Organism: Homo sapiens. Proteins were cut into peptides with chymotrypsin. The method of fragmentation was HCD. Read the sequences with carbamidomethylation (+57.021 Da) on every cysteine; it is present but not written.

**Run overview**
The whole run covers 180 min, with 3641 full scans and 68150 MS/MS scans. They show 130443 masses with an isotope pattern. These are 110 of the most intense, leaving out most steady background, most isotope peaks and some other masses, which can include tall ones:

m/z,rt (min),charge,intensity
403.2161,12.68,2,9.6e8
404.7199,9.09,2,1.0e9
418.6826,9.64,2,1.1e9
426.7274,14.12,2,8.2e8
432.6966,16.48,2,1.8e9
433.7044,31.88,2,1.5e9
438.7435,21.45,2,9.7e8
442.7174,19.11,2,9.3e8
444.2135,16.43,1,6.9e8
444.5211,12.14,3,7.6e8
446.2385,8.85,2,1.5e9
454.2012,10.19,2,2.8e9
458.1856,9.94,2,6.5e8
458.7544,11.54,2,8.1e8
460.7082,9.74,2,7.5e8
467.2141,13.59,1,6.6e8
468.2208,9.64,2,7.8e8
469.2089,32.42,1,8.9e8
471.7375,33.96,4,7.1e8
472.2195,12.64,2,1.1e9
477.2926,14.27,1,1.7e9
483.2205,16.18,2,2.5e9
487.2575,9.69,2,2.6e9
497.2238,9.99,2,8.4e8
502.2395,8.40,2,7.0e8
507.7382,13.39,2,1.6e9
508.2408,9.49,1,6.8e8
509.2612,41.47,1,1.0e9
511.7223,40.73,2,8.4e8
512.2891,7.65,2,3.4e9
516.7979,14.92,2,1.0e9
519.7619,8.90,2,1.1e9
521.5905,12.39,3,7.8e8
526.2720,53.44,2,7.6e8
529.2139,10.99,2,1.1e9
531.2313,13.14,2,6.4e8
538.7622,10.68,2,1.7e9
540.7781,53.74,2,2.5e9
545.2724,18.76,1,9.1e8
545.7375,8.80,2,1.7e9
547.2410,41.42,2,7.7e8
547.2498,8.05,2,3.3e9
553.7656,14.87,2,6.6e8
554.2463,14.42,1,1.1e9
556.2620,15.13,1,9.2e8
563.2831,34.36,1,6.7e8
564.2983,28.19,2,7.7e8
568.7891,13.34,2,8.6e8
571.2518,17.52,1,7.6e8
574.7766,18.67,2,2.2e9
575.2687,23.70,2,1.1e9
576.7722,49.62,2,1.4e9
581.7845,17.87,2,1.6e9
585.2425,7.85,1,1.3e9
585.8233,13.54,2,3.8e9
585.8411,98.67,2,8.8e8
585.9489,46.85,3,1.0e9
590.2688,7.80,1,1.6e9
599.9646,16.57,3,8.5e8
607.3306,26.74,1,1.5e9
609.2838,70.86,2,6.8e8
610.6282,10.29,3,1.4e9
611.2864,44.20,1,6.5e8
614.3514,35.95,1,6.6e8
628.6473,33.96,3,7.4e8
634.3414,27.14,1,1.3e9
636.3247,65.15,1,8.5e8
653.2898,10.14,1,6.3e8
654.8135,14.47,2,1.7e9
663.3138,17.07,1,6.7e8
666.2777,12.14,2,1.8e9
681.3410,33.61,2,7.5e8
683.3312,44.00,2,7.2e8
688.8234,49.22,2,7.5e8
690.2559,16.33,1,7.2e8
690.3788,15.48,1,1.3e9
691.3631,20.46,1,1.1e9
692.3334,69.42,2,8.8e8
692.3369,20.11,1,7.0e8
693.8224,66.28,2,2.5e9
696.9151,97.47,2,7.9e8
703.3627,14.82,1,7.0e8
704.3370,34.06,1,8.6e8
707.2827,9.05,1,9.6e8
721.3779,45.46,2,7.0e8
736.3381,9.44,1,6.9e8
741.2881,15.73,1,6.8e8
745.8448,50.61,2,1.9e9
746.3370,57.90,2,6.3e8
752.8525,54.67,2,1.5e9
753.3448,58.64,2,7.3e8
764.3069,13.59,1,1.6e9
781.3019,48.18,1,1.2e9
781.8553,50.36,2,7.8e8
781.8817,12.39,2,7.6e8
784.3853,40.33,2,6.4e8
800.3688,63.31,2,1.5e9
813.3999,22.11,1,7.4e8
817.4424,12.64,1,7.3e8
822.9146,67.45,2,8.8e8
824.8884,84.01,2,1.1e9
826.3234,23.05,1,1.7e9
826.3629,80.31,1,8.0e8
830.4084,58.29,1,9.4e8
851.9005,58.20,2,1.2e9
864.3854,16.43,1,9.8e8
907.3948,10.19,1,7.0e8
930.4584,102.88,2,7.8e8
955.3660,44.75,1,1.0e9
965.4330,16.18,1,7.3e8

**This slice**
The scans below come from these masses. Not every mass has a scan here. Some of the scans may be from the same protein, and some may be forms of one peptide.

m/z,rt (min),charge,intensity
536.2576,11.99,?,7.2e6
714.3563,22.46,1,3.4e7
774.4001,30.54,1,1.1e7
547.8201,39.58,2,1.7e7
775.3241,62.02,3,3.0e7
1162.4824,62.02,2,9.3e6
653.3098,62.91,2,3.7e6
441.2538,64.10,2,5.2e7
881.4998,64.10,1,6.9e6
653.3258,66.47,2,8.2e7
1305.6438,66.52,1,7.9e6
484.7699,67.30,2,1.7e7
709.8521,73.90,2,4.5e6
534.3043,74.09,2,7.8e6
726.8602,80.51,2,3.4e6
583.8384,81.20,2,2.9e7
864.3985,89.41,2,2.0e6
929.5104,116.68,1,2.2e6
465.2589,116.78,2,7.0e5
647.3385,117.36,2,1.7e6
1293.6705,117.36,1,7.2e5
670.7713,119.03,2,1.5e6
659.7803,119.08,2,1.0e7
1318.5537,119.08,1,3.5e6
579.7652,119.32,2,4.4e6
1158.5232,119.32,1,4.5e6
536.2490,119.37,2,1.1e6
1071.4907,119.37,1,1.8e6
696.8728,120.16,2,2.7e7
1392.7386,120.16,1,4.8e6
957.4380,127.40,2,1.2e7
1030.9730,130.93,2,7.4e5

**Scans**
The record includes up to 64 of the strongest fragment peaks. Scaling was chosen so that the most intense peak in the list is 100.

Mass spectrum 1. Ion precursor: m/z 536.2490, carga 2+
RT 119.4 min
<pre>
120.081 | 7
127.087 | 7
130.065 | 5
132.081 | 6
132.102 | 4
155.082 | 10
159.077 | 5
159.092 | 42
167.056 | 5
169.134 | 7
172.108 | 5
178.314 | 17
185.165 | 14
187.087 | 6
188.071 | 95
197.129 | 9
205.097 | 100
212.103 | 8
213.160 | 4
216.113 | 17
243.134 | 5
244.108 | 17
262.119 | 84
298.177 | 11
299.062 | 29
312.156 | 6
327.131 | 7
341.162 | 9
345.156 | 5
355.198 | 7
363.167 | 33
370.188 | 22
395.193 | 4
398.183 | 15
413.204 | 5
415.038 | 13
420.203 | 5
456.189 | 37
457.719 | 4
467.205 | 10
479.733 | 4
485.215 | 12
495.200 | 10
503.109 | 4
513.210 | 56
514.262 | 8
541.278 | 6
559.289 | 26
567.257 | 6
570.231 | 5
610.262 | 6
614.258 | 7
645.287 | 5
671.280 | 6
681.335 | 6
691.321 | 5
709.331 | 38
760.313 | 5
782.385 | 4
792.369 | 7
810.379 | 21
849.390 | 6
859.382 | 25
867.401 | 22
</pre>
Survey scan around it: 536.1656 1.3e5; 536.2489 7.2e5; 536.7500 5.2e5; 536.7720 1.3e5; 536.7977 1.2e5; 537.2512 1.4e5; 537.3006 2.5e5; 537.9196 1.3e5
Sequence: GPGWDPVTGW [98%]
From: Tripeptidyl-peptidase 1 (TPP1, O14773)
Peak assignments: a2 (127.087) | b2 (155.082) | int TG (159.077) | immonium W (159.092) | int PV-CO (169.134) | y1-H2O (187.087) | int PV (197.129) | y1 (205.097) | b3 (212.103) | y2-H2O (244.108) | y2 (262.119) | int PVT (298.177) | int DPV (312.156) | int PGW (341.162) | y3-H2O (345.156) | int PVTG (355.198) | y3 (363.167) | a4 (370.188) | b4 (398.183) | int DPVT (413.204) | int PGWD (456.189) | a5 (485.215) | b5-H2O (495.200) | b5 (513.210) | y5-H2O (541.278) | y5 (559.289) | b6 (610.262) | a7 (681.335) | b7-H2O (691.321) | b7 (709.331) | a8 (782.385) | b8-H2O (792.369) | b8 (810.379) | b9-H2O (849.390) | b9 (867.401)

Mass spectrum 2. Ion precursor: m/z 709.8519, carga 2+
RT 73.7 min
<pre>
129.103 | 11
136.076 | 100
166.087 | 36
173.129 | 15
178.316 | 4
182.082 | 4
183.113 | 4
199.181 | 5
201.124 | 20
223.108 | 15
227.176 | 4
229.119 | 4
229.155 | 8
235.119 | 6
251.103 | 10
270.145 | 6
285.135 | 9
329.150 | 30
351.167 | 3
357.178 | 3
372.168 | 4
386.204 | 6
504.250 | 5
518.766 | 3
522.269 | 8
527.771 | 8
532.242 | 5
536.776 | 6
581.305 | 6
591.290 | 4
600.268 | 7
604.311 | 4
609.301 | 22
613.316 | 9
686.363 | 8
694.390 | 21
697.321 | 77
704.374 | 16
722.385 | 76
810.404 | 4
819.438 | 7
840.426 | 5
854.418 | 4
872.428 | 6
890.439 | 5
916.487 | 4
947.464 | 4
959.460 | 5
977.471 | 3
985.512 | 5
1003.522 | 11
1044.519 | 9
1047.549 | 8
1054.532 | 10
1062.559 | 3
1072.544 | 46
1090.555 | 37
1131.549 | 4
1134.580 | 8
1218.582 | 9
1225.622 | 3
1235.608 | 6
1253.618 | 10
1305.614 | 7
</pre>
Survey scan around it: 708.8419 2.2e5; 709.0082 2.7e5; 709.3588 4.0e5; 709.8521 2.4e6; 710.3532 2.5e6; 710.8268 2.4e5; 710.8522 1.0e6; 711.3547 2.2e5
Sequence: LSSSPHLPPSSYF [99%]
From: Tripeptidyl-peptidase 1 (TPP1, O14773)
Peak assignments: immonium Y (136.076) | y1 (166.087) | a2 (173.129) | b2-H2O (183.113) | b2 (201.124) | int SY-CO (223.108) | int PH (235.119) | int SY (251.103) | b3-H2O (270.145) | y2 (329.150) | b4-H2O (357.178) | int PPSSY (532.242) | b11-H2O²⁺ (536.776) | a6 (581.305) | b6-H2O (591.290) | y5 (600.268) | b6 (609.301) | a7 (694.390) | y6 (697.321) | b7-H2O (704.374) | b7 (722.385) | y7 (810.404) | b8 (819.438) | b9 (916.487) | y8 (947.464) | b10-H2O (985.512) | b10 (1003.522) | y9 (1044.519) | a11 (1062.559) | b11-H2O (1072.544) | b11 (1090.555) | y10 (1131.549) | y11 (1218.582) | a12 (1225.622) | b12-H2O (1235.608) | b12 (1253.618) | y12 (1305.614)

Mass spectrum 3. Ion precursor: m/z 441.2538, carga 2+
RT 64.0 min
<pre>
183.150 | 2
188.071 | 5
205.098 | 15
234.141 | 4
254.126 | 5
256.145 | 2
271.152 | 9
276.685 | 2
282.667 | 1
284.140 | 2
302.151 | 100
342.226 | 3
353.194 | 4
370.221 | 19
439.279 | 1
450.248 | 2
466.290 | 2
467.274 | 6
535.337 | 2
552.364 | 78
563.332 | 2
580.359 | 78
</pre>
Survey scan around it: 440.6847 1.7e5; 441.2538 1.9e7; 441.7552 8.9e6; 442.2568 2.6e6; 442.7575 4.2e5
Sequence: NRVPIPW [99%]
From: Tripeptidyl-peptidase 1 (TPP1, O14773)
Peak assignments: y1 (205.098) | b4²⁺ (234.141) | b2-NH3 (254.126) | b2 (271.152) | y2-H2O (284.140) | y2 (302.151) | a3 (342.226) | b3-NH3 (353.194) | b3 (370.221) | a4 (439.279) | b4-NH3 (450.248) | b4 (467.274) | a5 (552.364) | b5-NH3 (563.332) | b5 (580.359)

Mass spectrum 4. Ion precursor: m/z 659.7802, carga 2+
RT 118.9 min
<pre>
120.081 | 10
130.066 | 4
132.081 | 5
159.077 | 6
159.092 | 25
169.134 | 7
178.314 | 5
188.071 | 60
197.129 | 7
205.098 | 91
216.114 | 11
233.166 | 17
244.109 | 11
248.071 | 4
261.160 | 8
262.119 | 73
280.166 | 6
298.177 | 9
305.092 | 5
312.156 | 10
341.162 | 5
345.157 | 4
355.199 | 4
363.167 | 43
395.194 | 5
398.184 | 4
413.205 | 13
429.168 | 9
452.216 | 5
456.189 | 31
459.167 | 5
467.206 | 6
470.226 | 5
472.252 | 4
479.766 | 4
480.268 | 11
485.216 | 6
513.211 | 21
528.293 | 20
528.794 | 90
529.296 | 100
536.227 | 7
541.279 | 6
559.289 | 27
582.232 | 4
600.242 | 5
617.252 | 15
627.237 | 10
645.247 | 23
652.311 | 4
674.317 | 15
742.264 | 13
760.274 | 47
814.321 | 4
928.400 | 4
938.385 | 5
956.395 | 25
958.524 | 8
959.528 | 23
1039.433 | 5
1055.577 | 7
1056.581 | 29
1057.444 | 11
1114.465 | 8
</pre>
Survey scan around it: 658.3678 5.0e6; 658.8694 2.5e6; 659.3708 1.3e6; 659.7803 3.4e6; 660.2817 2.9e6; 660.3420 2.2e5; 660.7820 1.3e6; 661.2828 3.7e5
Against scan 1, the neutral mass is about 247.06 Da heavier. Recurring here: scan 1's y1, y2, y3 and y5. Moved by the same mass: scan 1's b3 to 459.167 (b5 here), b4 to 645.247 (b6 here), b5 to 760.274 (b7 here), b7 to 956.395 (b9 here), b8 to 1057.444 (b10 here).
Sequence: CSGPGWDPVTGW [99%]
From: Tripeptidyl-peptidase 1 (TPP1, O14773)
Peak assignments: int TG (159.077) | immonium W (159.092) | int PV-CO (169.134) | int PV (197.129) | y1 (205.098) | y2-H2O (244.109) | b2 (248.071) | y2 (262.119) | int PVT-H2O (280.166) | int PVT (298.177) | b3 (305.092) | int DPV (312.156) | int PGW (341.162) | y3-H2O (345.157) | int PVTG (355.199) | y3 (363.167) | int GPGW (398.184) | int DPVT (413.205) | int PGWD (456.189) | b5 (459.167) | y5-H2O (541.279) | y5 (559.289) | a6 (617.252) | b6-H2O (627.237) | b6 (645.247) | int PGWDPV (652.311) | y6 (674.317) | b7-H2O (742.264) | b7 (760.274) | a9 (928.400) | b9-H2O (938.385) | b9 (956.395) | b10-H2O (1039.433) | b10 (1057.444) | b11 (1114.465)

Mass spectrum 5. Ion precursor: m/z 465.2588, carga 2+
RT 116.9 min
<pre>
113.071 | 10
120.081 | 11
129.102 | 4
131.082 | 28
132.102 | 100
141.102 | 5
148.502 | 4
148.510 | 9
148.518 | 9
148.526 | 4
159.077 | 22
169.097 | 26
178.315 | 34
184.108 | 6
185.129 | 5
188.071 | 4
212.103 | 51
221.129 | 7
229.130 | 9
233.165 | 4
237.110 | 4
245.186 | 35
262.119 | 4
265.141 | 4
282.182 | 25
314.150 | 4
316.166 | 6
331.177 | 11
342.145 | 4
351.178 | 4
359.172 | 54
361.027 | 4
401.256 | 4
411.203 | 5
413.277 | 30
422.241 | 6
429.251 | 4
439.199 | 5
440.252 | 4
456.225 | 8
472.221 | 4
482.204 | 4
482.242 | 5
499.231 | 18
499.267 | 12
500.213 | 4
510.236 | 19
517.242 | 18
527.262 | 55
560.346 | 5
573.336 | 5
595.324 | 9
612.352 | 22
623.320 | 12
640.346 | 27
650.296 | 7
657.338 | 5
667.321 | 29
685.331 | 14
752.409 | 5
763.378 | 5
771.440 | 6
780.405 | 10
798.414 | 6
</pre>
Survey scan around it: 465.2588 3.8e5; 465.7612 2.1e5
Sequence: GTPNFPALL [85%]
From: Tripeptidyl-peptidase 1 (TPP1, O14773)
Peak assignments: immonium F (120.081) | a2 (131.082) | y1 (132.102) | b2 (159.077) | y2 (245.186) | int PAL (282.182) | int FPA (316.166) | int PNF (359.172) | y4 (413.277) | int FPAL (429.251) | int PNFP (456.225) | b5-H2O (499.231) | b5-NH3 (500.213) | b5 (517.242) | int PNFPA (527.262) | y5 (560.346) | int PNFPAL (640.346) | a7 (657.338) | b7-H2O (667.321) | b7 (685.331) | y7 (771.440) | b8-H2O (780.405) | b8 (798.414)

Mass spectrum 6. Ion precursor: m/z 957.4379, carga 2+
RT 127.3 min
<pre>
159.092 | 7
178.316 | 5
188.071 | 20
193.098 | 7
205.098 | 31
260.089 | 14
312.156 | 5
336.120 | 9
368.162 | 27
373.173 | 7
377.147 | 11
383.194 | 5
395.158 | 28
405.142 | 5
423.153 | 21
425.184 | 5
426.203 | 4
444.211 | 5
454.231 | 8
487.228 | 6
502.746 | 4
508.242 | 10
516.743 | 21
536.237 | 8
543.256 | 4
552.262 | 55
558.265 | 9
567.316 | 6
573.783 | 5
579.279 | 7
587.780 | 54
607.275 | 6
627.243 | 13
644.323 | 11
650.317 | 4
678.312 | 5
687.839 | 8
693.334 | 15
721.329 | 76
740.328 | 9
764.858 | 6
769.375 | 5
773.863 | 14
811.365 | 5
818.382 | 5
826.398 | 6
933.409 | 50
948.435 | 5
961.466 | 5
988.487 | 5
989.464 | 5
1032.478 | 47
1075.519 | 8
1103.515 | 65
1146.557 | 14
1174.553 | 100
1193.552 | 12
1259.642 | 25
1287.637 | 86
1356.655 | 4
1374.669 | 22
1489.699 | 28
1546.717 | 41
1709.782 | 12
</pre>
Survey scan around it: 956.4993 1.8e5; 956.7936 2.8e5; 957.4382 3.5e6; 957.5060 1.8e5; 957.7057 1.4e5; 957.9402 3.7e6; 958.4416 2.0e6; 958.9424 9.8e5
Sequence: N(+0.98)ASGRAYPDVAALSDGYW [95%]
From: Tripeptidyl-peptidase 1 (TPP1, O14773)
Peak assignments: immonium W (159.092) | y1 (205.098) | int SDG (260.089) | int PDV (312.156) | int DGY (336.120) | y2 (368.162) | int LSDG (373.173) | int PDVA (383.194) | int SDGY (423.153) | y3 (425.184) | int PDVAA (454.231) | b5 (487.228) | b10²⁺ (516.743) | b11-H2O²⁺ (543.256) | b11²⁺ (552.262) | b6 (558.265) | int PDVAAL (567.316) | b12²⁺ (587.780) | y5 (627.243) | b13²⁺ (644.323) | b14²⁺ (687.839) | a7 (693.334) | b7 (721.329) | y6 (740.328) | b16-H2O²⁺ (764.858) | b16²⁺ (773.863) | y7 (811.365) | b8 (818.382) | b9 (933.409) | prec-H2O²⁺ (948.435) | b10 (1032.478) | a11 (1075.519) | b11 (1103.515) | a12 (1146.557) | b12 (1174.553) | y11 (1193.552) | a13 (1259.642) | b13 (1287.637) | b14-H2O (1356.655) | b14 (1374.669) | b15 (1489.699) | b16 (1546.717) | b17 (1709.782)

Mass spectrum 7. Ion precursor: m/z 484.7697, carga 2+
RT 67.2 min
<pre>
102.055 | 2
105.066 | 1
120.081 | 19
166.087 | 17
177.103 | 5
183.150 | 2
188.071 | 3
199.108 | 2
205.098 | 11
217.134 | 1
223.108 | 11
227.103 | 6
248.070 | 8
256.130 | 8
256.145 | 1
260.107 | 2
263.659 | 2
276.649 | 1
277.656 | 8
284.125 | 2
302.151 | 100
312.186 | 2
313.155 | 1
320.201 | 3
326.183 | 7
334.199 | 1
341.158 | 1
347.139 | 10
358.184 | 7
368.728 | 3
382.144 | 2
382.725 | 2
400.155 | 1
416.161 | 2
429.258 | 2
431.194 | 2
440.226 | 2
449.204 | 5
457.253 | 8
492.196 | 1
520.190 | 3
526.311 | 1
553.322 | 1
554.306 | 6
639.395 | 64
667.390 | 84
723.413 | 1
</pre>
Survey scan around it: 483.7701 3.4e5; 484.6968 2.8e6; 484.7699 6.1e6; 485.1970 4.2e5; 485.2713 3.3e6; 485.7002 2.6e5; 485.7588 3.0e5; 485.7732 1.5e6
Compared with scan 3, the neutral mass is about 87.03 Da heavier. The peaks in common include that scan's y1 and y2. Moved by the same mass, divided by the ion's charge: scan 3's b2 to 358.184 (b3 here), b3 to 457.253 (b4 here), b4 to 554.306 (b5 here), b4²⁺ to 277.656 (b5²⁺ here), b5 to 667.390 (b6 here).
Sequence: SNRVPIPW [99%]
From: Tripeptidyl-peptidase 1 (TPP1, O14773)
Peak assignments: y1 (205.098) | b5²⁺ (277.656) | y2 (302.151) | b6²⁺ (334.199) | b3-NH3 (341.158) | b3 (358.184) | b7²⁺ (382.725) | a4 (429.258) | b4-NH3 (440.226) | b4 (457.253) | a5 (526.311) | b5 (554.306) | a6 (639.395) | b6 (667.390)

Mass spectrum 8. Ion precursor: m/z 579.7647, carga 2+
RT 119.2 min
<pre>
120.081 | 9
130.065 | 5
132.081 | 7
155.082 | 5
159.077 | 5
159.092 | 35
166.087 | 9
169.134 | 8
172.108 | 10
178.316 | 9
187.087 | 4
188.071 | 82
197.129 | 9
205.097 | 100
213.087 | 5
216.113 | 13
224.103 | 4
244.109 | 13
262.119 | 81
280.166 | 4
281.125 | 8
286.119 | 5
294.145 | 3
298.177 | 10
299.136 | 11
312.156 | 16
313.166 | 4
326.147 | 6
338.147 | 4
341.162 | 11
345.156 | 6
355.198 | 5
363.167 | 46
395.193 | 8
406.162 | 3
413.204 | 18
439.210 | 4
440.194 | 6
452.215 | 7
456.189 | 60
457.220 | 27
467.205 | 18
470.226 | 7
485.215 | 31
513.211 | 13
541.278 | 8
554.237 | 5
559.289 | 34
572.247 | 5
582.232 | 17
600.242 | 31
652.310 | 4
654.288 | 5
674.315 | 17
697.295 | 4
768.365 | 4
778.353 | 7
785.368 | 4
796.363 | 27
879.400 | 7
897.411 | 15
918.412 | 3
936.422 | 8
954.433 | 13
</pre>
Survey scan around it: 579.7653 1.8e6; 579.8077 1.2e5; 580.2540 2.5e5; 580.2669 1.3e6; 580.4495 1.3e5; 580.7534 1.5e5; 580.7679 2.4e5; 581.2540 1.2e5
Against scan 1, the neutral mass is about 87.03 Da heavier. The peaks in common include scan 1's y1, y2, y3 and y5. Moved by the same mass: that scan's b3 to 299.136 (b4 here), b4 to 485.215 (b5 here), b5 to 600.242 (b6 here), b6 to 697.295 (b7 here), b7 to 796.363 (b8 here).
Sequence: SGPGWDPVTGW [99%]
From: Tripeptidyl-peptidase 1 (TPP1, O14773)
Peak assignments: int GP (155.082) | int TG (159.077) | immonium W (159.092) | int PV-CO (169.134) | y1-H2O (187.087) | int PV (197.129) | y1 (205.097) | int DP (213.087) | b3-H2O (224.103) | y2-H2O (244.109) | y2 (262.119) | int PVT-H2O (280.166) | b4-H2O (281.125) | int PVT (298.177) | b4 (299.136) | int DPV (312.156) | int PGW (341.162) | y3-H2O (345.156) | int PVTG (355.198) | y3 (363.167) | int DPVT (413.204) | int PGWD (456.189) | a5 (457.220) | b5-H2O (467.205) | b5 (485.215) | y5-H2O (541.278) | y5 (559.289) | a6 (572.247) | b6-H2O (582.232) | b6 (600.242) | int PGWDPV (652.310) | y6 (674.315) | b7 (697.295) | a8 (768.365) | b8-H2O (778.353) | b8 (796.363) | b9-H2O (879.400) | b9 (897.411) | b10-H2O (936.422) | b10 (954.433)

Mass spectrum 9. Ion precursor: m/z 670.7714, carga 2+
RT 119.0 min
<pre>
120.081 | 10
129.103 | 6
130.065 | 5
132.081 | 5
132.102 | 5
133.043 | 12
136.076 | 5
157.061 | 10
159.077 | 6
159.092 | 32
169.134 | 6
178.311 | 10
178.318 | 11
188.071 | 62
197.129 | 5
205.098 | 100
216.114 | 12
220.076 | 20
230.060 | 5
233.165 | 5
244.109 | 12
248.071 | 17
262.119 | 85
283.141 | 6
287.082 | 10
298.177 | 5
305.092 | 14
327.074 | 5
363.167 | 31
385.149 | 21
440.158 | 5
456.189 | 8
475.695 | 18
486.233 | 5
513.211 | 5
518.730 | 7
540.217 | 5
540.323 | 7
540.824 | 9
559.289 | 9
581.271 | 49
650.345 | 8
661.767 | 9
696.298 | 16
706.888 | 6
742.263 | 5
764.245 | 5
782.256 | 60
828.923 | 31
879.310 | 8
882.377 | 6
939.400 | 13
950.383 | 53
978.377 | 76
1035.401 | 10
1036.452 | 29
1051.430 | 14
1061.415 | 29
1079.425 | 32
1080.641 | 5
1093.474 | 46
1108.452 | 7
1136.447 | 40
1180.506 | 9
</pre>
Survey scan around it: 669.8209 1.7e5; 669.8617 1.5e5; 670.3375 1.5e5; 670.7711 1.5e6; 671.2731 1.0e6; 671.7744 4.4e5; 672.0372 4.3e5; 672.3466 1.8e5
Relative to scan 4, the neutral mass is about 21.98 Da heavier. The peaks in common include that scan's b2, b3, y1, y2, y3 and y5. Shifted by that mass: scan 4's b7 to 782.256, b9 to 978.377, b10 to 1079.425, b11 to 1136.447, y6 to 696.298.
Sequence: CSGPGWDPVTGW with a sodium ion in place of a proton (+21.982 Da); the site is not settled [90%]
From: Tripeptidyl-peptidase 1 (TPP1, O14773)
Peak assignments: a1 (133.043) | int TG (159.077) | immonium W (159.092) | int PV-CO (169.134) | int PV (197.129) | y1 (205.098) | a2 (220.076) | b2-H2O (230.060) | y2-H2O (244.109) | b2 (248.071) | y2 (262.119) | b3-H2O (287.082) | int PVT (298.177) | b3 (305.092) | y3 (363.167) | y5 (559.289) | prec-H2O²⁺ (661.767) | y6 (696.298) | b7-H2O (764.245) | b7 (782.256) | b8 (879.310) | y7 (882.377) | y8 (939.400) | a9 (950.383) | b9 (978.377) | y9 (1036.452) | a10 (1051.430) | b10-H2O (1061.415) | b10 (1079.425) | y10 (1093.474) | a11 (1108.452) | b11 (1136.447) | y11 (1180.506)

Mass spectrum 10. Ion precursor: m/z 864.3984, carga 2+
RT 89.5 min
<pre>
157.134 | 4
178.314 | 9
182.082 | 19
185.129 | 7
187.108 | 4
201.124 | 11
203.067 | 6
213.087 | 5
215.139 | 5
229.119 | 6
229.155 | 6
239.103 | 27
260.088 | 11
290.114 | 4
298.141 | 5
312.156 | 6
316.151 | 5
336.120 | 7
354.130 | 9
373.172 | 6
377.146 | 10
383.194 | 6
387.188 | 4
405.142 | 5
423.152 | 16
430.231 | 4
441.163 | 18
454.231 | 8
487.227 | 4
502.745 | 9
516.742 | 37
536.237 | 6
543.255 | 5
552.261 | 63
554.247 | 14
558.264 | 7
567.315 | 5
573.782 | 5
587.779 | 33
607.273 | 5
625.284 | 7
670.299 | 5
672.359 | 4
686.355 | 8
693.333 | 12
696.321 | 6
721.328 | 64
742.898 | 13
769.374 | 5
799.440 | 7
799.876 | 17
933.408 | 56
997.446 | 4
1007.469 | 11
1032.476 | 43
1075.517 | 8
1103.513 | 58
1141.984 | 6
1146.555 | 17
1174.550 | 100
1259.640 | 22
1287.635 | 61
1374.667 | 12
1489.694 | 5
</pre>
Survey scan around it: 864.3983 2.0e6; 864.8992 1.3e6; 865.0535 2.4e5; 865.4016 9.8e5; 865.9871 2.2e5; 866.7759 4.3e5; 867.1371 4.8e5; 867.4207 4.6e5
Compared with scan 6, the neutral mass is about 186.08 Da lighter. Shared peaks include that scan's b10²⁺, b11, b11²⁺, b12, b12²⁺, b13, b14 and b15. Shifted by that mass: scan 6's y2 to 182.082 (y1 here), y3 to 239.103 (y2 here), y5 to 441.163 (y4 here), y6 to 554.247 (y5 here), y7 to 625.284 (y6 here).
Sequence: N(+0.98)ASGRAYPDVAALSDGY [95%]
From: Tripeptidyl-peptidase 1 (TPP1, O14773)
Peak assignments: int AL-CO (157.134) | y1 (182.082) | int AL (185.129) | int LS (201.124) | int SD (203.067) | int PD (213.087) | y2 (239.103) | int SDG (260.088) | int LSD-H2O (298.141) | int PDV (312.156) | int LSD (316.151) | y3-H2O (336.120) | y3 (354.130) | int LSDG (373.172) | int PDVA (383.194) | int ALSD (387.188) | y4-H2O (423.152) | y4 (441.163) | int PDVAA (454.231) | b5 (487.227) | b10²⁺ (516.742) | y5-H2O (536.237) | b11-H2O²⁺ (543.255) | b11²⁺ (552.261) | y5 (554.247) | b6 (558.264) | int PDVAAL (567.315) | b12²⁺ (587.779) | y6-H2O (607.273) | y6 (625.284) | a7 (693.333) | y7 (696.321) | b7 (721.328) | b9 (933.408) | y10 (1007.469) | b10 (1032.476) | a11 (1075.517) | b11 (1103.513) | a12 (1146.555) | b12 (1174.550) | a13 (1259.640) | b13 (1287.635) | b14 (1374.667) | b15 (1489.694)

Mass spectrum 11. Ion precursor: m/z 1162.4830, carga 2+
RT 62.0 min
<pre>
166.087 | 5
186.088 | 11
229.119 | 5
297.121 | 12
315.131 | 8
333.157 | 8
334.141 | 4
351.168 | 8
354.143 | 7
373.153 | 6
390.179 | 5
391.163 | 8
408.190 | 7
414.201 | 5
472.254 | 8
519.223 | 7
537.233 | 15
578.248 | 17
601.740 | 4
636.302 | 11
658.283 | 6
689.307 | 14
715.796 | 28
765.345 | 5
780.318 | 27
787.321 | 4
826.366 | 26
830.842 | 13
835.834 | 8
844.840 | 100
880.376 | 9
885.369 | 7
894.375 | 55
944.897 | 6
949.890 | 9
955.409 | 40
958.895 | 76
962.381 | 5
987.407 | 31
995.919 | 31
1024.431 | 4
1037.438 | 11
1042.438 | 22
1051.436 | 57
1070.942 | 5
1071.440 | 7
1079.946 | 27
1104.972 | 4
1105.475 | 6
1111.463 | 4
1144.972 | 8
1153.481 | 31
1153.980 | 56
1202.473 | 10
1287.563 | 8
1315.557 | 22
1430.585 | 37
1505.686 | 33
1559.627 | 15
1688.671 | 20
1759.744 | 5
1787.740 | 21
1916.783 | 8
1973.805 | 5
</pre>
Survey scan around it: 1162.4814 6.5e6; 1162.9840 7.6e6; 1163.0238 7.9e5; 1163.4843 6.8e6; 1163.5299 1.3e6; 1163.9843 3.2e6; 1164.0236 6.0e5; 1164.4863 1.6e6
Sequence: DVTRGCHESCLDEEVEGQGF [99%]
From: Tripeptidyl-peptidase 1 (TPP1, O14773)
Peak assignments: y1 (166.087) | int GQ (186.088) | int LD (229.119) | int EGQ-H2O (297.121) | int EGQ (315.131) | y3-H2O (333.157) | y3-NH3 (334.141) | y3 (351.168) | int HES (354.143) | y4-H2O (390.179) | y4-NH3 (391.163) | y4 (408.190) | int VEGQ (414.201) | b4 (472.254) | y5-H2O (519.223) | y5 (537.233) | b10²⁺ (601.740) | y6 (636.302) | b11²⁺ (658.283) | b6 (689.307) | b12²⁺ (715.796) | y7 (765.345) | b13²⁺ (780.318) | b7 (826.366) | b14-H2O²⁺ (835.834) | b14²⁺ (844.840) | b15-H2O²⁺ (885.369) | b16-H2O²⁺ (949.890) | b8 (955.409) | b16²⁺ (958.895) | b17²⁺ (987.407) | b9-H2O (1024.431) | b9 (1042.438) | b18²⁺ (1051.436) | b19-H2O²⁺ (1070.942) | b19-NH3²⁺ (1071.440) | b19²⁺ (1079.946) | y19²⁺ (1104.972) | y10-NH3 (1105.475) | prec-H2O²⁺ (1153.481) | prec-NH3²⁺ (1153.980) | b10 (1202.473) | a11 (1287.563) | b11 (1315.557) | b12 (1430.585) | b13 (1559.627) | b14 (1688.671) | a15 (1759.744) | b15 (1787.740) | b16 (1916.783) | b17 (1973.805)

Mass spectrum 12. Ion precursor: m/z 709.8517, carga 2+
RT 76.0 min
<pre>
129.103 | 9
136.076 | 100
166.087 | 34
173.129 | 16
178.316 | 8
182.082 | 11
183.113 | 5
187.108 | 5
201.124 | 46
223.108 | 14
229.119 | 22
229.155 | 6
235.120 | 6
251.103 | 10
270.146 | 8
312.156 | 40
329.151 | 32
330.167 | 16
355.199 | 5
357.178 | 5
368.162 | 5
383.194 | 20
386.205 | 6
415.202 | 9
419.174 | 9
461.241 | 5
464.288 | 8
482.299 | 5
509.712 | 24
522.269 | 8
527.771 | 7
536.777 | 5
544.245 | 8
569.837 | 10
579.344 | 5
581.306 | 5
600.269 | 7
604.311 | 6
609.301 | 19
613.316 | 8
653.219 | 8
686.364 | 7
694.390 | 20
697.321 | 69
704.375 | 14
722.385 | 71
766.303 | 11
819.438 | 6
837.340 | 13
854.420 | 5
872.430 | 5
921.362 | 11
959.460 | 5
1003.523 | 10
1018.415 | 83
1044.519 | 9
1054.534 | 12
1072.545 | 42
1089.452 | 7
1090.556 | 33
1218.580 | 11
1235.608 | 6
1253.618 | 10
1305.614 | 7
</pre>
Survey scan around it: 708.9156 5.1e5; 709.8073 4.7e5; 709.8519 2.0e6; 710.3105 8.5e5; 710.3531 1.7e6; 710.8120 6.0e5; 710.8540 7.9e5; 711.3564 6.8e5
The same precursor as scan 2, but 2 min later. Recurring here: scan 2's b12, y1, y2, y5, y6, y9, y11 and y12.
Sequence: LSSSPHLPPSSYF [99%]
From: Tripeptidyl-peptidase 1 (TPP1, O14773)
Peak assignments: immonium Y (136.076) | y1 (166.087) | a2 (173.129) | b2-H2O (183.113) | b2 (201.124) | int SY-CO (223.108) | int PH (235.120) | int SY (251.103) | b3-H2O (270.146) | y2 (329.151) | b4-H2O (357.178) | b11-H2O²⁺ (536.777) | a6 (581.306) | y5 (600.269) | b6 (609.301) | a7 (694.390) | y6 (697.321) | b7-H2O (704.375) | b7 (722.385) | b8 (819.438) | b10 (1003.523) | y9 (1044.519) | b11-H2O (1072.545) | b11 (1090.556) | y11 (1218.580) | b12-H2O (1235.608) | b12 (1253.618) | y12 (1305.614)

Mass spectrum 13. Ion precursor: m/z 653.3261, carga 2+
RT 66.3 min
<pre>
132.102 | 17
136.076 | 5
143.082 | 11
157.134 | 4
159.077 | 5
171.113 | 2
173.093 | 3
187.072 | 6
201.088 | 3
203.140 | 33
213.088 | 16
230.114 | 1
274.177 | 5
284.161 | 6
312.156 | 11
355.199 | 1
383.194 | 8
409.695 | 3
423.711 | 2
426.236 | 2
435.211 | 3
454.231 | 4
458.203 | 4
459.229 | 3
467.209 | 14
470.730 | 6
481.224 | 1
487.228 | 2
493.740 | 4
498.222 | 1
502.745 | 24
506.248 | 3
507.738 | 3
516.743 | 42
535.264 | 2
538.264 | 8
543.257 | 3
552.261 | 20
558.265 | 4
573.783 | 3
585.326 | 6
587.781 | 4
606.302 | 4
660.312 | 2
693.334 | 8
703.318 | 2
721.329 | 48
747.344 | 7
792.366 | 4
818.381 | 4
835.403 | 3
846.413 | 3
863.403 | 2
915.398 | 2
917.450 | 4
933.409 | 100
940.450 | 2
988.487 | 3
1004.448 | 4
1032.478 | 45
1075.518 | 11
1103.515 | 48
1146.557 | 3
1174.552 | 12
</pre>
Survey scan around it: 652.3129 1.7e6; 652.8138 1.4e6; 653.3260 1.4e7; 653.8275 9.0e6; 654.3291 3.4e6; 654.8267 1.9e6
Relative to scan 10, this peptide measures about 422.14 Da lighter. The peaks in common include that scan's b7, b9, b10, b10²⁺, b11, b11²⁺, b12 and b12²⁺. Moved by the same mass: scan 10's y5 to 132.102 (y1 here), y6 to 203.140 (y2 here), y7 to 274.177 (y3 here), y10 to 585.326 (y6 here).
Sequence: N(+0.98)ASGRAYPDVAAL [99%]
From: Tripeptidyl-peptidase 1 (TPP1, O14773)
Peak assignments: y1 (132.102) | immonium Y (136.076) | int AA (143.082) | a2 (159.077) | int VA (171.113) | b2 (187.072) | y2 (203.140) | int PD (213.088) | y3 (274.177) | int PDV (312.156) | int PDVA (383.194) | b8²⁺ (409.695) | int PDVAA (454.231) | b9-H2O²⁺ (458.203) | a5 (459.229) | b9²⁺ (467.209) | b5 (487.228) | b10-H2O²⁺ (507.738) | b10²⁺ (516.743) | b11-H2O²⁺ (543.257) | b11²⁺ (552.261) | b6 (558.265) | y6 (585.326) | b12²⁺ (587.781) | a7 (693.334) | b7-H2O (703.318) | b7 (721.329) | b8 (818.381) | b9-H2O (915.398) | b9 (933.409) | b10 (1032.478) | a11 (1075.518) | b11 (1103.515) | a12 (1146.557) | b12 (1174.552)

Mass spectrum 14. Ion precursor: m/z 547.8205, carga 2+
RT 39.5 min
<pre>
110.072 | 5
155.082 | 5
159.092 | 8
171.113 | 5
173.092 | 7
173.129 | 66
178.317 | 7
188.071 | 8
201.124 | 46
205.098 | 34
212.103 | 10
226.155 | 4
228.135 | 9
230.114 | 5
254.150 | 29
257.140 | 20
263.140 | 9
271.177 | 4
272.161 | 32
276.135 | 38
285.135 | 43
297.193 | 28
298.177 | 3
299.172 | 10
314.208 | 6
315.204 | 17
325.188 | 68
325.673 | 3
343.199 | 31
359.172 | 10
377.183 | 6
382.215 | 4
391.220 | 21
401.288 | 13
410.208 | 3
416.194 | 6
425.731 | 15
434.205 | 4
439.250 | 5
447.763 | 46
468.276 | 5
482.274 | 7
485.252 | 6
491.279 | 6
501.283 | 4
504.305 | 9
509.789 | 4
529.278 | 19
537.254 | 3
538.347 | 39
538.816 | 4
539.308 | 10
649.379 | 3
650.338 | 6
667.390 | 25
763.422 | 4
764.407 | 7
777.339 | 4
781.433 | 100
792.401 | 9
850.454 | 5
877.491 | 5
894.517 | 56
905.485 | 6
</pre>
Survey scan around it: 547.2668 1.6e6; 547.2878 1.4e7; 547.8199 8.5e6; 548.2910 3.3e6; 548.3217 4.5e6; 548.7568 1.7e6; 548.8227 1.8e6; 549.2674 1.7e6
Sequence: SLINEHRIL [99%]
From: Tripeptidyl-peptidase 1 (TPP1, O14773)
Peak assignments: immonium H (110.072) | a2 (173.129) | b2 (201.124) | int IN (228.135) | b3 (314.208) | y6-H2O²⁺ (382.215) | y6²⁺ (391.220) | y3 (401.288) | b7²⁺ (425.731) | y7-NH3²⁺ (439.250) | y7²⁺ (447.763) | b8²⁺ (482.274) | y8²⁺ (504.305) | int NEHR (537.254) | y4 (538.347) | prec-H2O²⁺ (538.816) | prec-NH3²⁺ (539.308) | y5-H2O (649.379) | y5 (667.390) | y6-H2O (763.422) | y6-NH3 (764.407) | y6 (781.433) | b7 (850.454) | y7-NH3 (877.491) | y7 (894.517)

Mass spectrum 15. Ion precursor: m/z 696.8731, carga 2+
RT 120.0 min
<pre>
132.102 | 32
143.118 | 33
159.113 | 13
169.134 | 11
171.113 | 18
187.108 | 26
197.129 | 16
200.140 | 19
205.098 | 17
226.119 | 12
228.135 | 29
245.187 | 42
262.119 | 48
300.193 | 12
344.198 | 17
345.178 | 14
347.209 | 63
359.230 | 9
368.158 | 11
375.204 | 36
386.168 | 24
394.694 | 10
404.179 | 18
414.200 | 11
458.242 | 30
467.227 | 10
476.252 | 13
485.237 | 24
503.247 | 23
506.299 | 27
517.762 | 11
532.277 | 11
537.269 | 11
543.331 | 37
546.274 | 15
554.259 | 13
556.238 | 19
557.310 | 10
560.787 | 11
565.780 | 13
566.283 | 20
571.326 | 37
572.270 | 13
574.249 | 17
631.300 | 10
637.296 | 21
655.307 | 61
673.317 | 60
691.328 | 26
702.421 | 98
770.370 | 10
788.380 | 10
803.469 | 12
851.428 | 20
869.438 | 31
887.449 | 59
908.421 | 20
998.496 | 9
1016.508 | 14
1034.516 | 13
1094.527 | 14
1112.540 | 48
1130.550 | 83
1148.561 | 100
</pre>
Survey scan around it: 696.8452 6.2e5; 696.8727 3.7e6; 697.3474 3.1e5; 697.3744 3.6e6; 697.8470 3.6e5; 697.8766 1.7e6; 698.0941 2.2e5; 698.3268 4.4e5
Sequence: VSGTSASTPVFGGIL [99%]
From: Tripeptidyl-peptidase 1 (TPP1, O14773)
Peak assignments: y1 (132.102) | int GI-CO (143.118) | a2 (159.113) | int PV-CO (169.134) | int GI (171.113) | b2 (187.108) | int PV (197.129) | int FG (205.098) | b3-H2O (226.119) | int GGI (228.135) | y2 (245.187) | int FGG (262.119) | int PVF (344.198) | b4 (345.178) | y4 (359.230) | int FGGI (375.204) | b5-H2O (414.200) | int PVFGG (458.242) | b6-H2O (485.237) | b6 (503.247) | y5 (506.299) | int PVFGGI (571.326) | b7-H2O (572.270) | b8-H2O (673.317) | b8 (691.328) | y7 (702.421) | b9-H2O (770.370) | b9 (788.380) | y8 (803.469) | b10-H2O (869.438) | b10 (887.449) | b11-H2O (1016.508) | b11 (1034.516) | b13-H2O (1130.550) | b13 (1148.561)

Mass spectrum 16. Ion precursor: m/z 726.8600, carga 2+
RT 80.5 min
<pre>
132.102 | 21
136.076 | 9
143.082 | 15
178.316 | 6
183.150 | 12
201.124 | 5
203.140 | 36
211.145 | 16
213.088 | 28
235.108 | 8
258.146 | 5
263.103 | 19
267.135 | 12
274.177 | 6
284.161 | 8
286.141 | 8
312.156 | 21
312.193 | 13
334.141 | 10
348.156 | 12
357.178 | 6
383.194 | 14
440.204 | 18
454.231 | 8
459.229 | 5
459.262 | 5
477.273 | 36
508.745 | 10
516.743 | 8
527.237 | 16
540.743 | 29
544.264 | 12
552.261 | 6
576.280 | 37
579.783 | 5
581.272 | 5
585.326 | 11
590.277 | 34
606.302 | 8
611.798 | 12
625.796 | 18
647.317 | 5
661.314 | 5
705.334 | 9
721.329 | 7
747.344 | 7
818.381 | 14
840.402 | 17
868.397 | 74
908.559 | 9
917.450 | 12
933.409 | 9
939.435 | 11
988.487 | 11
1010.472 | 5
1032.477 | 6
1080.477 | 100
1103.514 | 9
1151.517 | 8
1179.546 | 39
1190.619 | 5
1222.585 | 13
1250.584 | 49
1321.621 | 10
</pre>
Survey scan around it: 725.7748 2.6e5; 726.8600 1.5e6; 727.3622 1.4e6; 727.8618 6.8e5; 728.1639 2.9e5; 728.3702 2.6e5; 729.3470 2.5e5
Against scan 13, this peptide measures about 147.07 Da heavier. Shared peaks include scan 13's y1, y2, y3 and y6. Shifted by that mass, divided by the ion's charge: scan 13's b2 to 334.141 (b3 here), b6 to 705.334 (b7 here), b7 to 868.397 (b8 here), b9 to 1080.477 (b10 here), b9²⁺ to 540.743 (b10²⁺ here).
Sequence: FN(+0.98)ASGRAYPDVAAL [98%]
From: Tripeptidyl-peptidase 1 (TPP1, O14773)
Peak assignments: y1 (132.102) | immonium Y (136.076) | int AA (143.082) | y2 (203.140) | int PD (213.088) | a2 (235.108) | b2 (263.103) | y3 (274.177) | int DVA (286.141) | int PDV (312.156) | b3 (334.141) | int DVAA (357.178) | int PDVA (383.194) | int PDVAA (454.231) | b10²⁺ (540.743) | b11-H2O²⁺ (581.272) | y6 (585.326) | b11²⁺ (590.277) | b12²⁺ (625.796) | b13²⁺ (661.314) | b7 (705.334) | a8 (840.402) | b8 (868.397) | b10 (1080.477) | b11 (1179.546) | y12 (1190.619) | a12 (1222.585) | b12 (1250.584) | b13 (1321.621)

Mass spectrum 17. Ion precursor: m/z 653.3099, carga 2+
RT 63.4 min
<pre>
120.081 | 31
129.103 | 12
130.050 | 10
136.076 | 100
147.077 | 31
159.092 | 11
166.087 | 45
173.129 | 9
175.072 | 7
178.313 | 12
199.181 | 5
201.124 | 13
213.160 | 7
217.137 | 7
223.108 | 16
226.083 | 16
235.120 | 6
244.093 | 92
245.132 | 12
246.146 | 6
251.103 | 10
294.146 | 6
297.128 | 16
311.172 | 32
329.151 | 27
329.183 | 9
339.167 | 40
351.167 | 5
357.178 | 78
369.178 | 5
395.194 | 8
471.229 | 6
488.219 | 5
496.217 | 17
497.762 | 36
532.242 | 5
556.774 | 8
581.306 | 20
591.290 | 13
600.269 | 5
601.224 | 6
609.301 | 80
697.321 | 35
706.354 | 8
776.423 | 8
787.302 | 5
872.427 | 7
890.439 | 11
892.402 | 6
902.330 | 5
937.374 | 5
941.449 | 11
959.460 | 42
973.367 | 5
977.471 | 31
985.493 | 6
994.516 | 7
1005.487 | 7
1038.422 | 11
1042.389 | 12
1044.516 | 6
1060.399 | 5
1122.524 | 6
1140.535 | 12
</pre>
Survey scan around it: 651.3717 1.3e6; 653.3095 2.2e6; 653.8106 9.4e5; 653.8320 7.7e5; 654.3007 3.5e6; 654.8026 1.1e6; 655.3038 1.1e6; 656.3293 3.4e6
Against scan 12, the neutral mass is about 113.08 Da lighter. Shared peaks include that scan's y1, y2, y5, y6 and y9. Shifted by that mass: that scan's b6 to 496.217 (b5 here), b7 to 609.301 (b6 here), b8 to 706.354 (b7 here), b10 to 890.439 (b9 here), b11 to 977.471 (b10 here).
Sequence: SSSPHLPPSSYF [99%]
From: Tripeptidyl-peptidase 1 (TPP1, O14773)
Peak assignments: immonium F (120.081) | immonium Y (136.076) | a2 (147.077) | y1 (166.087) | b2 (175.072) | int SY-CO (223.108) | int PH (235.120) | b3-H2O (244.093) | int SY (251.103) | y2 (329.151) | int PPSS (369.178) | b5 (496.217) | int PPSSY (532.242) | a6 (581.306) | b6-H2O (591.290) | y5 (600.269) | b6 (609.301) | y6 (697.321) | b7 (706.354) | b9-H2O (872.427) | b9 (890.439) | b10-H2O (959.460) | b10 (977.471) | y9 (1044.516) | b11-H2O (1122.524) | b11 (1140.535)

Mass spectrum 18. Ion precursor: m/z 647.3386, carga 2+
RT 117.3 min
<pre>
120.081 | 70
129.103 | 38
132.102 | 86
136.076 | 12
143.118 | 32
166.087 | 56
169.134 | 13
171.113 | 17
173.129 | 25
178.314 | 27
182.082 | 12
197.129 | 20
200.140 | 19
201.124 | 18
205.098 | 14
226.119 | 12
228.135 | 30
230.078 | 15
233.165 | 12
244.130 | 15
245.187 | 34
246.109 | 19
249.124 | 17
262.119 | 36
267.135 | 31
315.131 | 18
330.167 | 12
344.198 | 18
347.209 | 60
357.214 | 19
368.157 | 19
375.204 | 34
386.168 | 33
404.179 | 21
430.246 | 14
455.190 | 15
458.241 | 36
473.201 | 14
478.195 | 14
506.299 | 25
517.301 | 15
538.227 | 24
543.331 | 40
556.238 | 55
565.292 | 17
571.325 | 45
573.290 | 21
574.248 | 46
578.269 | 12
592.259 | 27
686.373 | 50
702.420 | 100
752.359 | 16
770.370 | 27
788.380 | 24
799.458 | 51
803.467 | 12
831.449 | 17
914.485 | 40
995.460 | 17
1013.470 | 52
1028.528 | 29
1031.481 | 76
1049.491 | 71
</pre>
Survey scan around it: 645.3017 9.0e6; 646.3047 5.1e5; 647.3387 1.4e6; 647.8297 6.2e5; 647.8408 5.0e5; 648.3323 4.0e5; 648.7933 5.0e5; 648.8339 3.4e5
Relative to scan 15, this peptide measures about 99.07 Da lighter. Shared peaks include that scan's y1, y2, y5, y7 and y8. Shifted by that mass: scan 15's b4 to 246.109 (b3 here), b6 to 404.179 (b5 here), b8 to 592.259 (b7 here), b10 to 788.380 (b9 here), b13 to 1049.491 (b12 here).
Sequence: SGTSASTPVFGGIL [99%]
From: Tripeptidyl-peptidase 1 (TPP1, O14773)
Peak assignments: immonium F (120.081) | y1 (132.102) | int GGI (228.135) | y2 (245.187) | b3 (246.109) | int FGG (262.119) | b4-H2O (315.131) | int PVF (344.198) | int FGGI (375.204) | b5-H2O (386.168) | b5 (404.179) | int PVFGG (458.241) | b6-H2O (473.201) | y5 (506.299) | int PVFGGI (571.325) | b7-H2O (574.248) | b7 (592.259) | y7 (702.420) | b9-H2O (770.370) | b9 (788.380) | y8 (803.467) | b12-H2O (1031.481) | b12 (1049.491)

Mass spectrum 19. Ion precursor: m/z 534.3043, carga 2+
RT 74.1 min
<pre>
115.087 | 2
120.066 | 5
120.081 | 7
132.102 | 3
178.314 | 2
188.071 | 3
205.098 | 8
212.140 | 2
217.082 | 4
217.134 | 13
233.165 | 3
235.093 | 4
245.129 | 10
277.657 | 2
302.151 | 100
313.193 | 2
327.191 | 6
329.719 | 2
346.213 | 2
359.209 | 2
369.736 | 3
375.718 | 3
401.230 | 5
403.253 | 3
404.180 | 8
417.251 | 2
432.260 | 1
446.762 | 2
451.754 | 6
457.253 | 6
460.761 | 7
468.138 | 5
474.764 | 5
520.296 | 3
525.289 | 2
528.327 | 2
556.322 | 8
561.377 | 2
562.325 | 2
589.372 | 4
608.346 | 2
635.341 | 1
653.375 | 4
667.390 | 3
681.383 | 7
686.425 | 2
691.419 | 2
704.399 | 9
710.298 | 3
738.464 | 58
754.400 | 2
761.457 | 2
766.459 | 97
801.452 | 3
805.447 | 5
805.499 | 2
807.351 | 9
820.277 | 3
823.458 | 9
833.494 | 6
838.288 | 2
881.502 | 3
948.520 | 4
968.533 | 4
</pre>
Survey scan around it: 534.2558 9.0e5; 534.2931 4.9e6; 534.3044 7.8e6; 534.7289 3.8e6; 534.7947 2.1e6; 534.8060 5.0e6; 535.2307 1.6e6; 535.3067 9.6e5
Compared with scan 7, the neutral mass is about 99.07 Da heavier. The peaks in common include that scan's y1 and y2. Shifted by that mass, divided by the ion's charge: that scan's b3 to 457.253 (b4 here), b4 to 556.322 (b5 here), b5 to 653.375 (b6 here), b5²⁺ to 327.191 (b6²⁺ here), b6 to 766.459 (b7 here).
Sequence: VSNRVPIPW [99%]
From: Tripeptidyl-peptidase 1 (TPP1, O14773)
Peak assignments: y1 (205.098) | y2 (302.151) | b6²⁺ (327.191) | y6-NH3²⁺ (375.718) | b8²⁺ (432.260) | b4 (457.253) | a5 (528.327) | b5 (556.322) | b6 (653.375) | a7 (738.464) | b7 (766.459) | y7 (881.502) | y8 (968.533)

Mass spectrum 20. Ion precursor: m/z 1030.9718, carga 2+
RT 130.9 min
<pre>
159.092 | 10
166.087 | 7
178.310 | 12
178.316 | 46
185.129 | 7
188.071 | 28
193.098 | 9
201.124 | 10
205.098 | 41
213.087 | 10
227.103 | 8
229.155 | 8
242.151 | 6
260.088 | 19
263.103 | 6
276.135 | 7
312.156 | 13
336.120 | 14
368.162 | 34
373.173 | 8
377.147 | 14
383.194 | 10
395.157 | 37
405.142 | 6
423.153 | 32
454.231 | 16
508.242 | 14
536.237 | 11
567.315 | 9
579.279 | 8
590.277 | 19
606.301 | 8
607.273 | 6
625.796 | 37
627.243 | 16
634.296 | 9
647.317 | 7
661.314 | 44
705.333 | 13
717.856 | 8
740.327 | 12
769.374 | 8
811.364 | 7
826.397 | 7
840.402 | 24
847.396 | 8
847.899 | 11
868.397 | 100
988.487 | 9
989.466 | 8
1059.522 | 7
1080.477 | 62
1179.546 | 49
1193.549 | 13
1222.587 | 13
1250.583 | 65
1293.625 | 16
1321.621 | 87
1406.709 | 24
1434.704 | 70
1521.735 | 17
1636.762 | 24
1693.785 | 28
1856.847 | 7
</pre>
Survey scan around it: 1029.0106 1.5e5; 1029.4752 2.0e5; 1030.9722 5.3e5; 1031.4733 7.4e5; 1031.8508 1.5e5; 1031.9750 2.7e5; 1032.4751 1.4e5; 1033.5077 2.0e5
Relative to scan 6, this peptide measures about 147.07 Da heavier. The peaks in common include scan 6's y1, y2, y5, y6, y7 and y11. Moved by the same mass: that scan's b5 to 634.296 (b6 here), b6 to 705.333 (b7 here), b7 to 868.397 (b8 here), b9 to 1080.477 (b10 here), b10 to 1179.546 (b11 here).
Sequence: FN(+0.98)ASGRAYPDVAALSDGYW [98%]
From: Tripeptidyl-peptidase 1 (TPP1, O14773)
Peak assignments: immonium W (159.092) | int AL (185.129) | int LS (201.124) | y1 (205.098) | int PD (213.087) | int VAA (242.151) | int SDG (260.088) | b2 (263.103) | int PDV (312.156) | int DGY (336.120) | y2 (368.162) | int LSDG (373.173) | int PDVA (383.194) | int SDGY (423.153) | int PDVAA (454.231) | int PDVAAL (567.315) | b11²⁺ (590.277) | a6 (606.301) | b12²⁺ (625.796) | y5 (627.243) | b6 (634.296) | b13²⁺ (661.314) | b7 (705.333) | b14²⁺ (717.856) | y6 (740.327) | y7 (811.364) | a8 (840.402) | b17²⁺ (847.396) | b17²⁺ iso1 (847.899) | b8 (868.397) | b10 (1080.477) | b11 (1179.546) | y11 (1193.549) | a12 (1222.587) | b12 (1250.583) | a13 (1293.625) | b13 (1321.621) | a14 (1406.709) | b14 (1434.704) | b15 (1521.735) | b16 (1636.762) | b17 (1693.785) | b18 (1856.847)

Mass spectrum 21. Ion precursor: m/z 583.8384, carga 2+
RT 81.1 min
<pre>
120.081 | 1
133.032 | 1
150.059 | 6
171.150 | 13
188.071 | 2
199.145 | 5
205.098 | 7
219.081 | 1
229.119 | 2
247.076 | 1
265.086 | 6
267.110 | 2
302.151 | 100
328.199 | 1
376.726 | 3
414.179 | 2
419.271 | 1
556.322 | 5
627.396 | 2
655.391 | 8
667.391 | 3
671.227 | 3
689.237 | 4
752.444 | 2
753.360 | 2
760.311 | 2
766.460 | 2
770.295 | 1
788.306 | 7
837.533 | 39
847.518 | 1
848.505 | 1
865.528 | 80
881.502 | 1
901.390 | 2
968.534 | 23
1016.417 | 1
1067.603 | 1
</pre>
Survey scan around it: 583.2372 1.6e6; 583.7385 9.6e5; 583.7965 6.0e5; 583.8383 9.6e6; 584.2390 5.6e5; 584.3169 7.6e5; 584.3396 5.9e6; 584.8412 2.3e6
Against scan 19, this peptide measures about 99.07 Da heavier. Shared peaks include that scan's y1, y2, y7 and y8. Shifted by that mass, divided by the ion's charge: that scan's b4 to 556.322 (b5 here), b5 to 655.391 (b6 here), b6 to 752.444 (b7 here), b6²⁺ to 376.726 (b7²⁺ here), b7 to 865.528 (b8 here).
Sequence: VVSNRVPIPW [99%]
From: Tripeptidyl-peptidase 1 (TPP1, O14773)
Peak assignments: a2 (171.150) | b2 (199.145) | y1 (205.098) | y2 (302.151) | b6²⁺ (328.199) | b7²⁺ (376.726) | b5 (556.322) | a6 (627.396) | b6 (655.391) | b7 (752.444) | a8 (837.533) | b8-H2O (847.518) | b8-NH3 (848.505) | b8 (865.528) | y7 (881.502) | y8 (968.534) | y9 (1067.603)

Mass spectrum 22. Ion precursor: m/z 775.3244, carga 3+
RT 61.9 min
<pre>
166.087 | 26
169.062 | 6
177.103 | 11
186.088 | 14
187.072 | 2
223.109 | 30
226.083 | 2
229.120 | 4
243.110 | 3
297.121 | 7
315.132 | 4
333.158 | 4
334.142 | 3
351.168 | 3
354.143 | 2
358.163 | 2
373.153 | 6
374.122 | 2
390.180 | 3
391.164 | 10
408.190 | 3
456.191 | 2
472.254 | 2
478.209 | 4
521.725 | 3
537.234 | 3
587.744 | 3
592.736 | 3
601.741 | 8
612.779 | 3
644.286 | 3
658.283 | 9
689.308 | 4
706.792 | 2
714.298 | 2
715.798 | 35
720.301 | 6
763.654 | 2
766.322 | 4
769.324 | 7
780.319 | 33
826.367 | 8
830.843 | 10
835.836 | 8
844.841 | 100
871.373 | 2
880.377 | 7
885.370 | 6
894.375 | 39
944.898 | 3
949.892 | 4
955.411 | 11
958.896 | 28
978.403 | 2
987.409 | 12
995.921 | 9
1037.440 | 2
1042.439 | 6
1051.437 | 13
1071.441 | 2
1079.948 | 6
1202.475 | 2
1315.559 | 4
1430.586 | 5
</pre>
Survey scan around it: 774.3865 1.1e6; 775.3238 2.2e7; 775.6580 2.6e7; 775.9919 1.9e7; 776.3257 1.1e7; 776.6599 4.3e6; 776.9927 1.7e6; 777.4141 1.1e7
Same neutral mass as scan 11, at another charge and at about the same time. The peaks in common include that scan's b16²⁺, b17²⁺, b18²⁺, b19²⁺, y1, y3, y4 and y5.
Sequence: DVTRGCHESCLDEEVEGQGF [99%]
From: Tripeptidyl-peptidase 1 (TPP1, O14773)
Peak assignments: y1 (166.087) | int EG-H2O (169.062) | int GQ (186.088) | int EG (187.072) | y2 (223.109) | int LD (229.120) | int GQG (243.110) | int EGQ-H2O (297.121) | int EGQ (315.132) | y3-H2O (333.158) | y3-NH3 (334.142) | y3 (351.168) | int HES (354.143) | int LDE (358.163) | int DEE (374.122) | y4-H2O (390.180) | y4-NH3 (391.164) | y4 (408.190) | b4 (472.254) | b8²⁺ (478.209) | b9²⁺ (521.725) | y5 (537.234) | b10-H2O²⁺ (592.736) | b10²⁺ (601.741) | b11²⁺ (658.283) | b6 (689.308) | b12-H2O²⁺ (706.792) | b12²⁺ (715.798) | prec-H2O³⁺ (769.324) | b13²⁺ (780.319) | b7 (826.367) | b14-H2O²⁺ (835.836) | b14²⁺ (844.841) | b15-H2O²⁺ (885.370) | b16-H2O²⁺ (949.892) | b8 (955.411) | b16²⁺ (958.896) | b17-H2O²⁺ (978.403) | b17²⁺ (987.409) | b9 (1042.439) | b18²⁺ (1051.437) | b19-NH3²⁺ (1071.441) | b19²⁺ (1079.948) | b10 (1202.475) | b11 (1315.559) | b12 (1430.586)

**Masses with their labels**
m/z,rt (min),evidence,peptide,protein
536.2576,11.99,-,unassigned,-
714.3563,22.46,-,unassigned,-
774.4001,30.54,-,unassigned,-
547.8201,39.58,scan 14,SLINEHRIL,TPP1
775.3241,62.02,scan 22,DVTRGCHESCLDEEVEGQGF,TPP1
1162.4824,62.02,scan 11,DVTRGCHESCLDEEVEGQGF,TPP1
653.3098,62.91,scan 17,SSSPHLPPSSYF,TPP1
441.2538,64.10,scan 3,NRVPIPW,TPP1
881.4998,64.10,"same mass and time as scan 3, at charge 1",NRVPIPW,TPP1
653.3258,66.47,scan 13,N(+0.98)ASGRAYPDVAAL,TPP1
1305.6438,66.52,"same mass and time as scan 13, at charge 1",N(+0.98)ASGRAYPDVAAL,TPP1
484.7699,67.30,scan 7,SNRVPIPW,TPP1
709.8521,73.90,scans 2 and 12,LSSSPHLPPSSYF,TPP1
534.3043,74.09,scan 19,VSNRVPIPW,TPP1
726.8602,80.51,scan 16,FN(+0.98)ASGRAYPDVAAL,TPP1
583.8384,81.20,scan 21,VVSNRVPIPW,TPP1
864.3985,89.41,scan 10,N(+0.98)ASGRAYPDVAALSDGY,TPP1
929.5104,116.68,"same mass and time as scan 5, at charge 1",GTPNFPALL,TPP1
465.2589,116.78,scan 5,GTPNFPALL,TPP1
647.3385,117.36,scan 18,SGTSASTPVFGGIL,TPP1
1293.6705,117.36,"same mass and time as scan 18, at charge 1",SGTSASTPVFGGIL,TPP1
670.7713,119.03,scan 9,"CSGPGWDPVTGW plus a sodium ion in place of a proton (+21.982 Da), site not determined",TPP1
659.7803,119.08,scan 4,CSGPGWDPVTGW,TPP1
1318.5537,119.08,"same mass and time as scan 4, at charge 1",CSGPGWDPVTGW,TPP1
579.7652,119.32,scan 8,SGPGWDPVTGW,TPP1
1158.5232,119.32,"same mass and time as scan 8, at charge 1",SGPGWDPVTGW,TPP1
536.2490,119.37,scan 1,GPGWDPVTGW,TPP1
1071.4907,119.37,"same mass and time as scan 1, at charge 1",GPGWDPVTGW,TPP1
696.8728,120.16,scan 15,VSGTSASTPVFGGIL,TPP1
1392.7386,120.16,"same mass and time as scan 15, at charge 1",VSGTSASTPVFGGIL,TPP1
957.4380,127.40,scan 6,N(+0.98)ASGRAYPDVAALSDGYW,TPP1
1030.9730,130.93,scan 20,FN(+0.98)ASGRAYPDVAALSDGYW,TPP1

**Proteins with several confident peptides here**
- Scans 1, 2, 3, 4, 5, 6, 7, 8, 9, 10, 11, 12, 13, 14, 15, 16, 17, 18, 19, 20, 21 and 22: 19 peptides of Tripeptidyl-peptidase 1 (TPP1, O14773). These scans cover residues 430-494 and 517-557 of its 563 residues.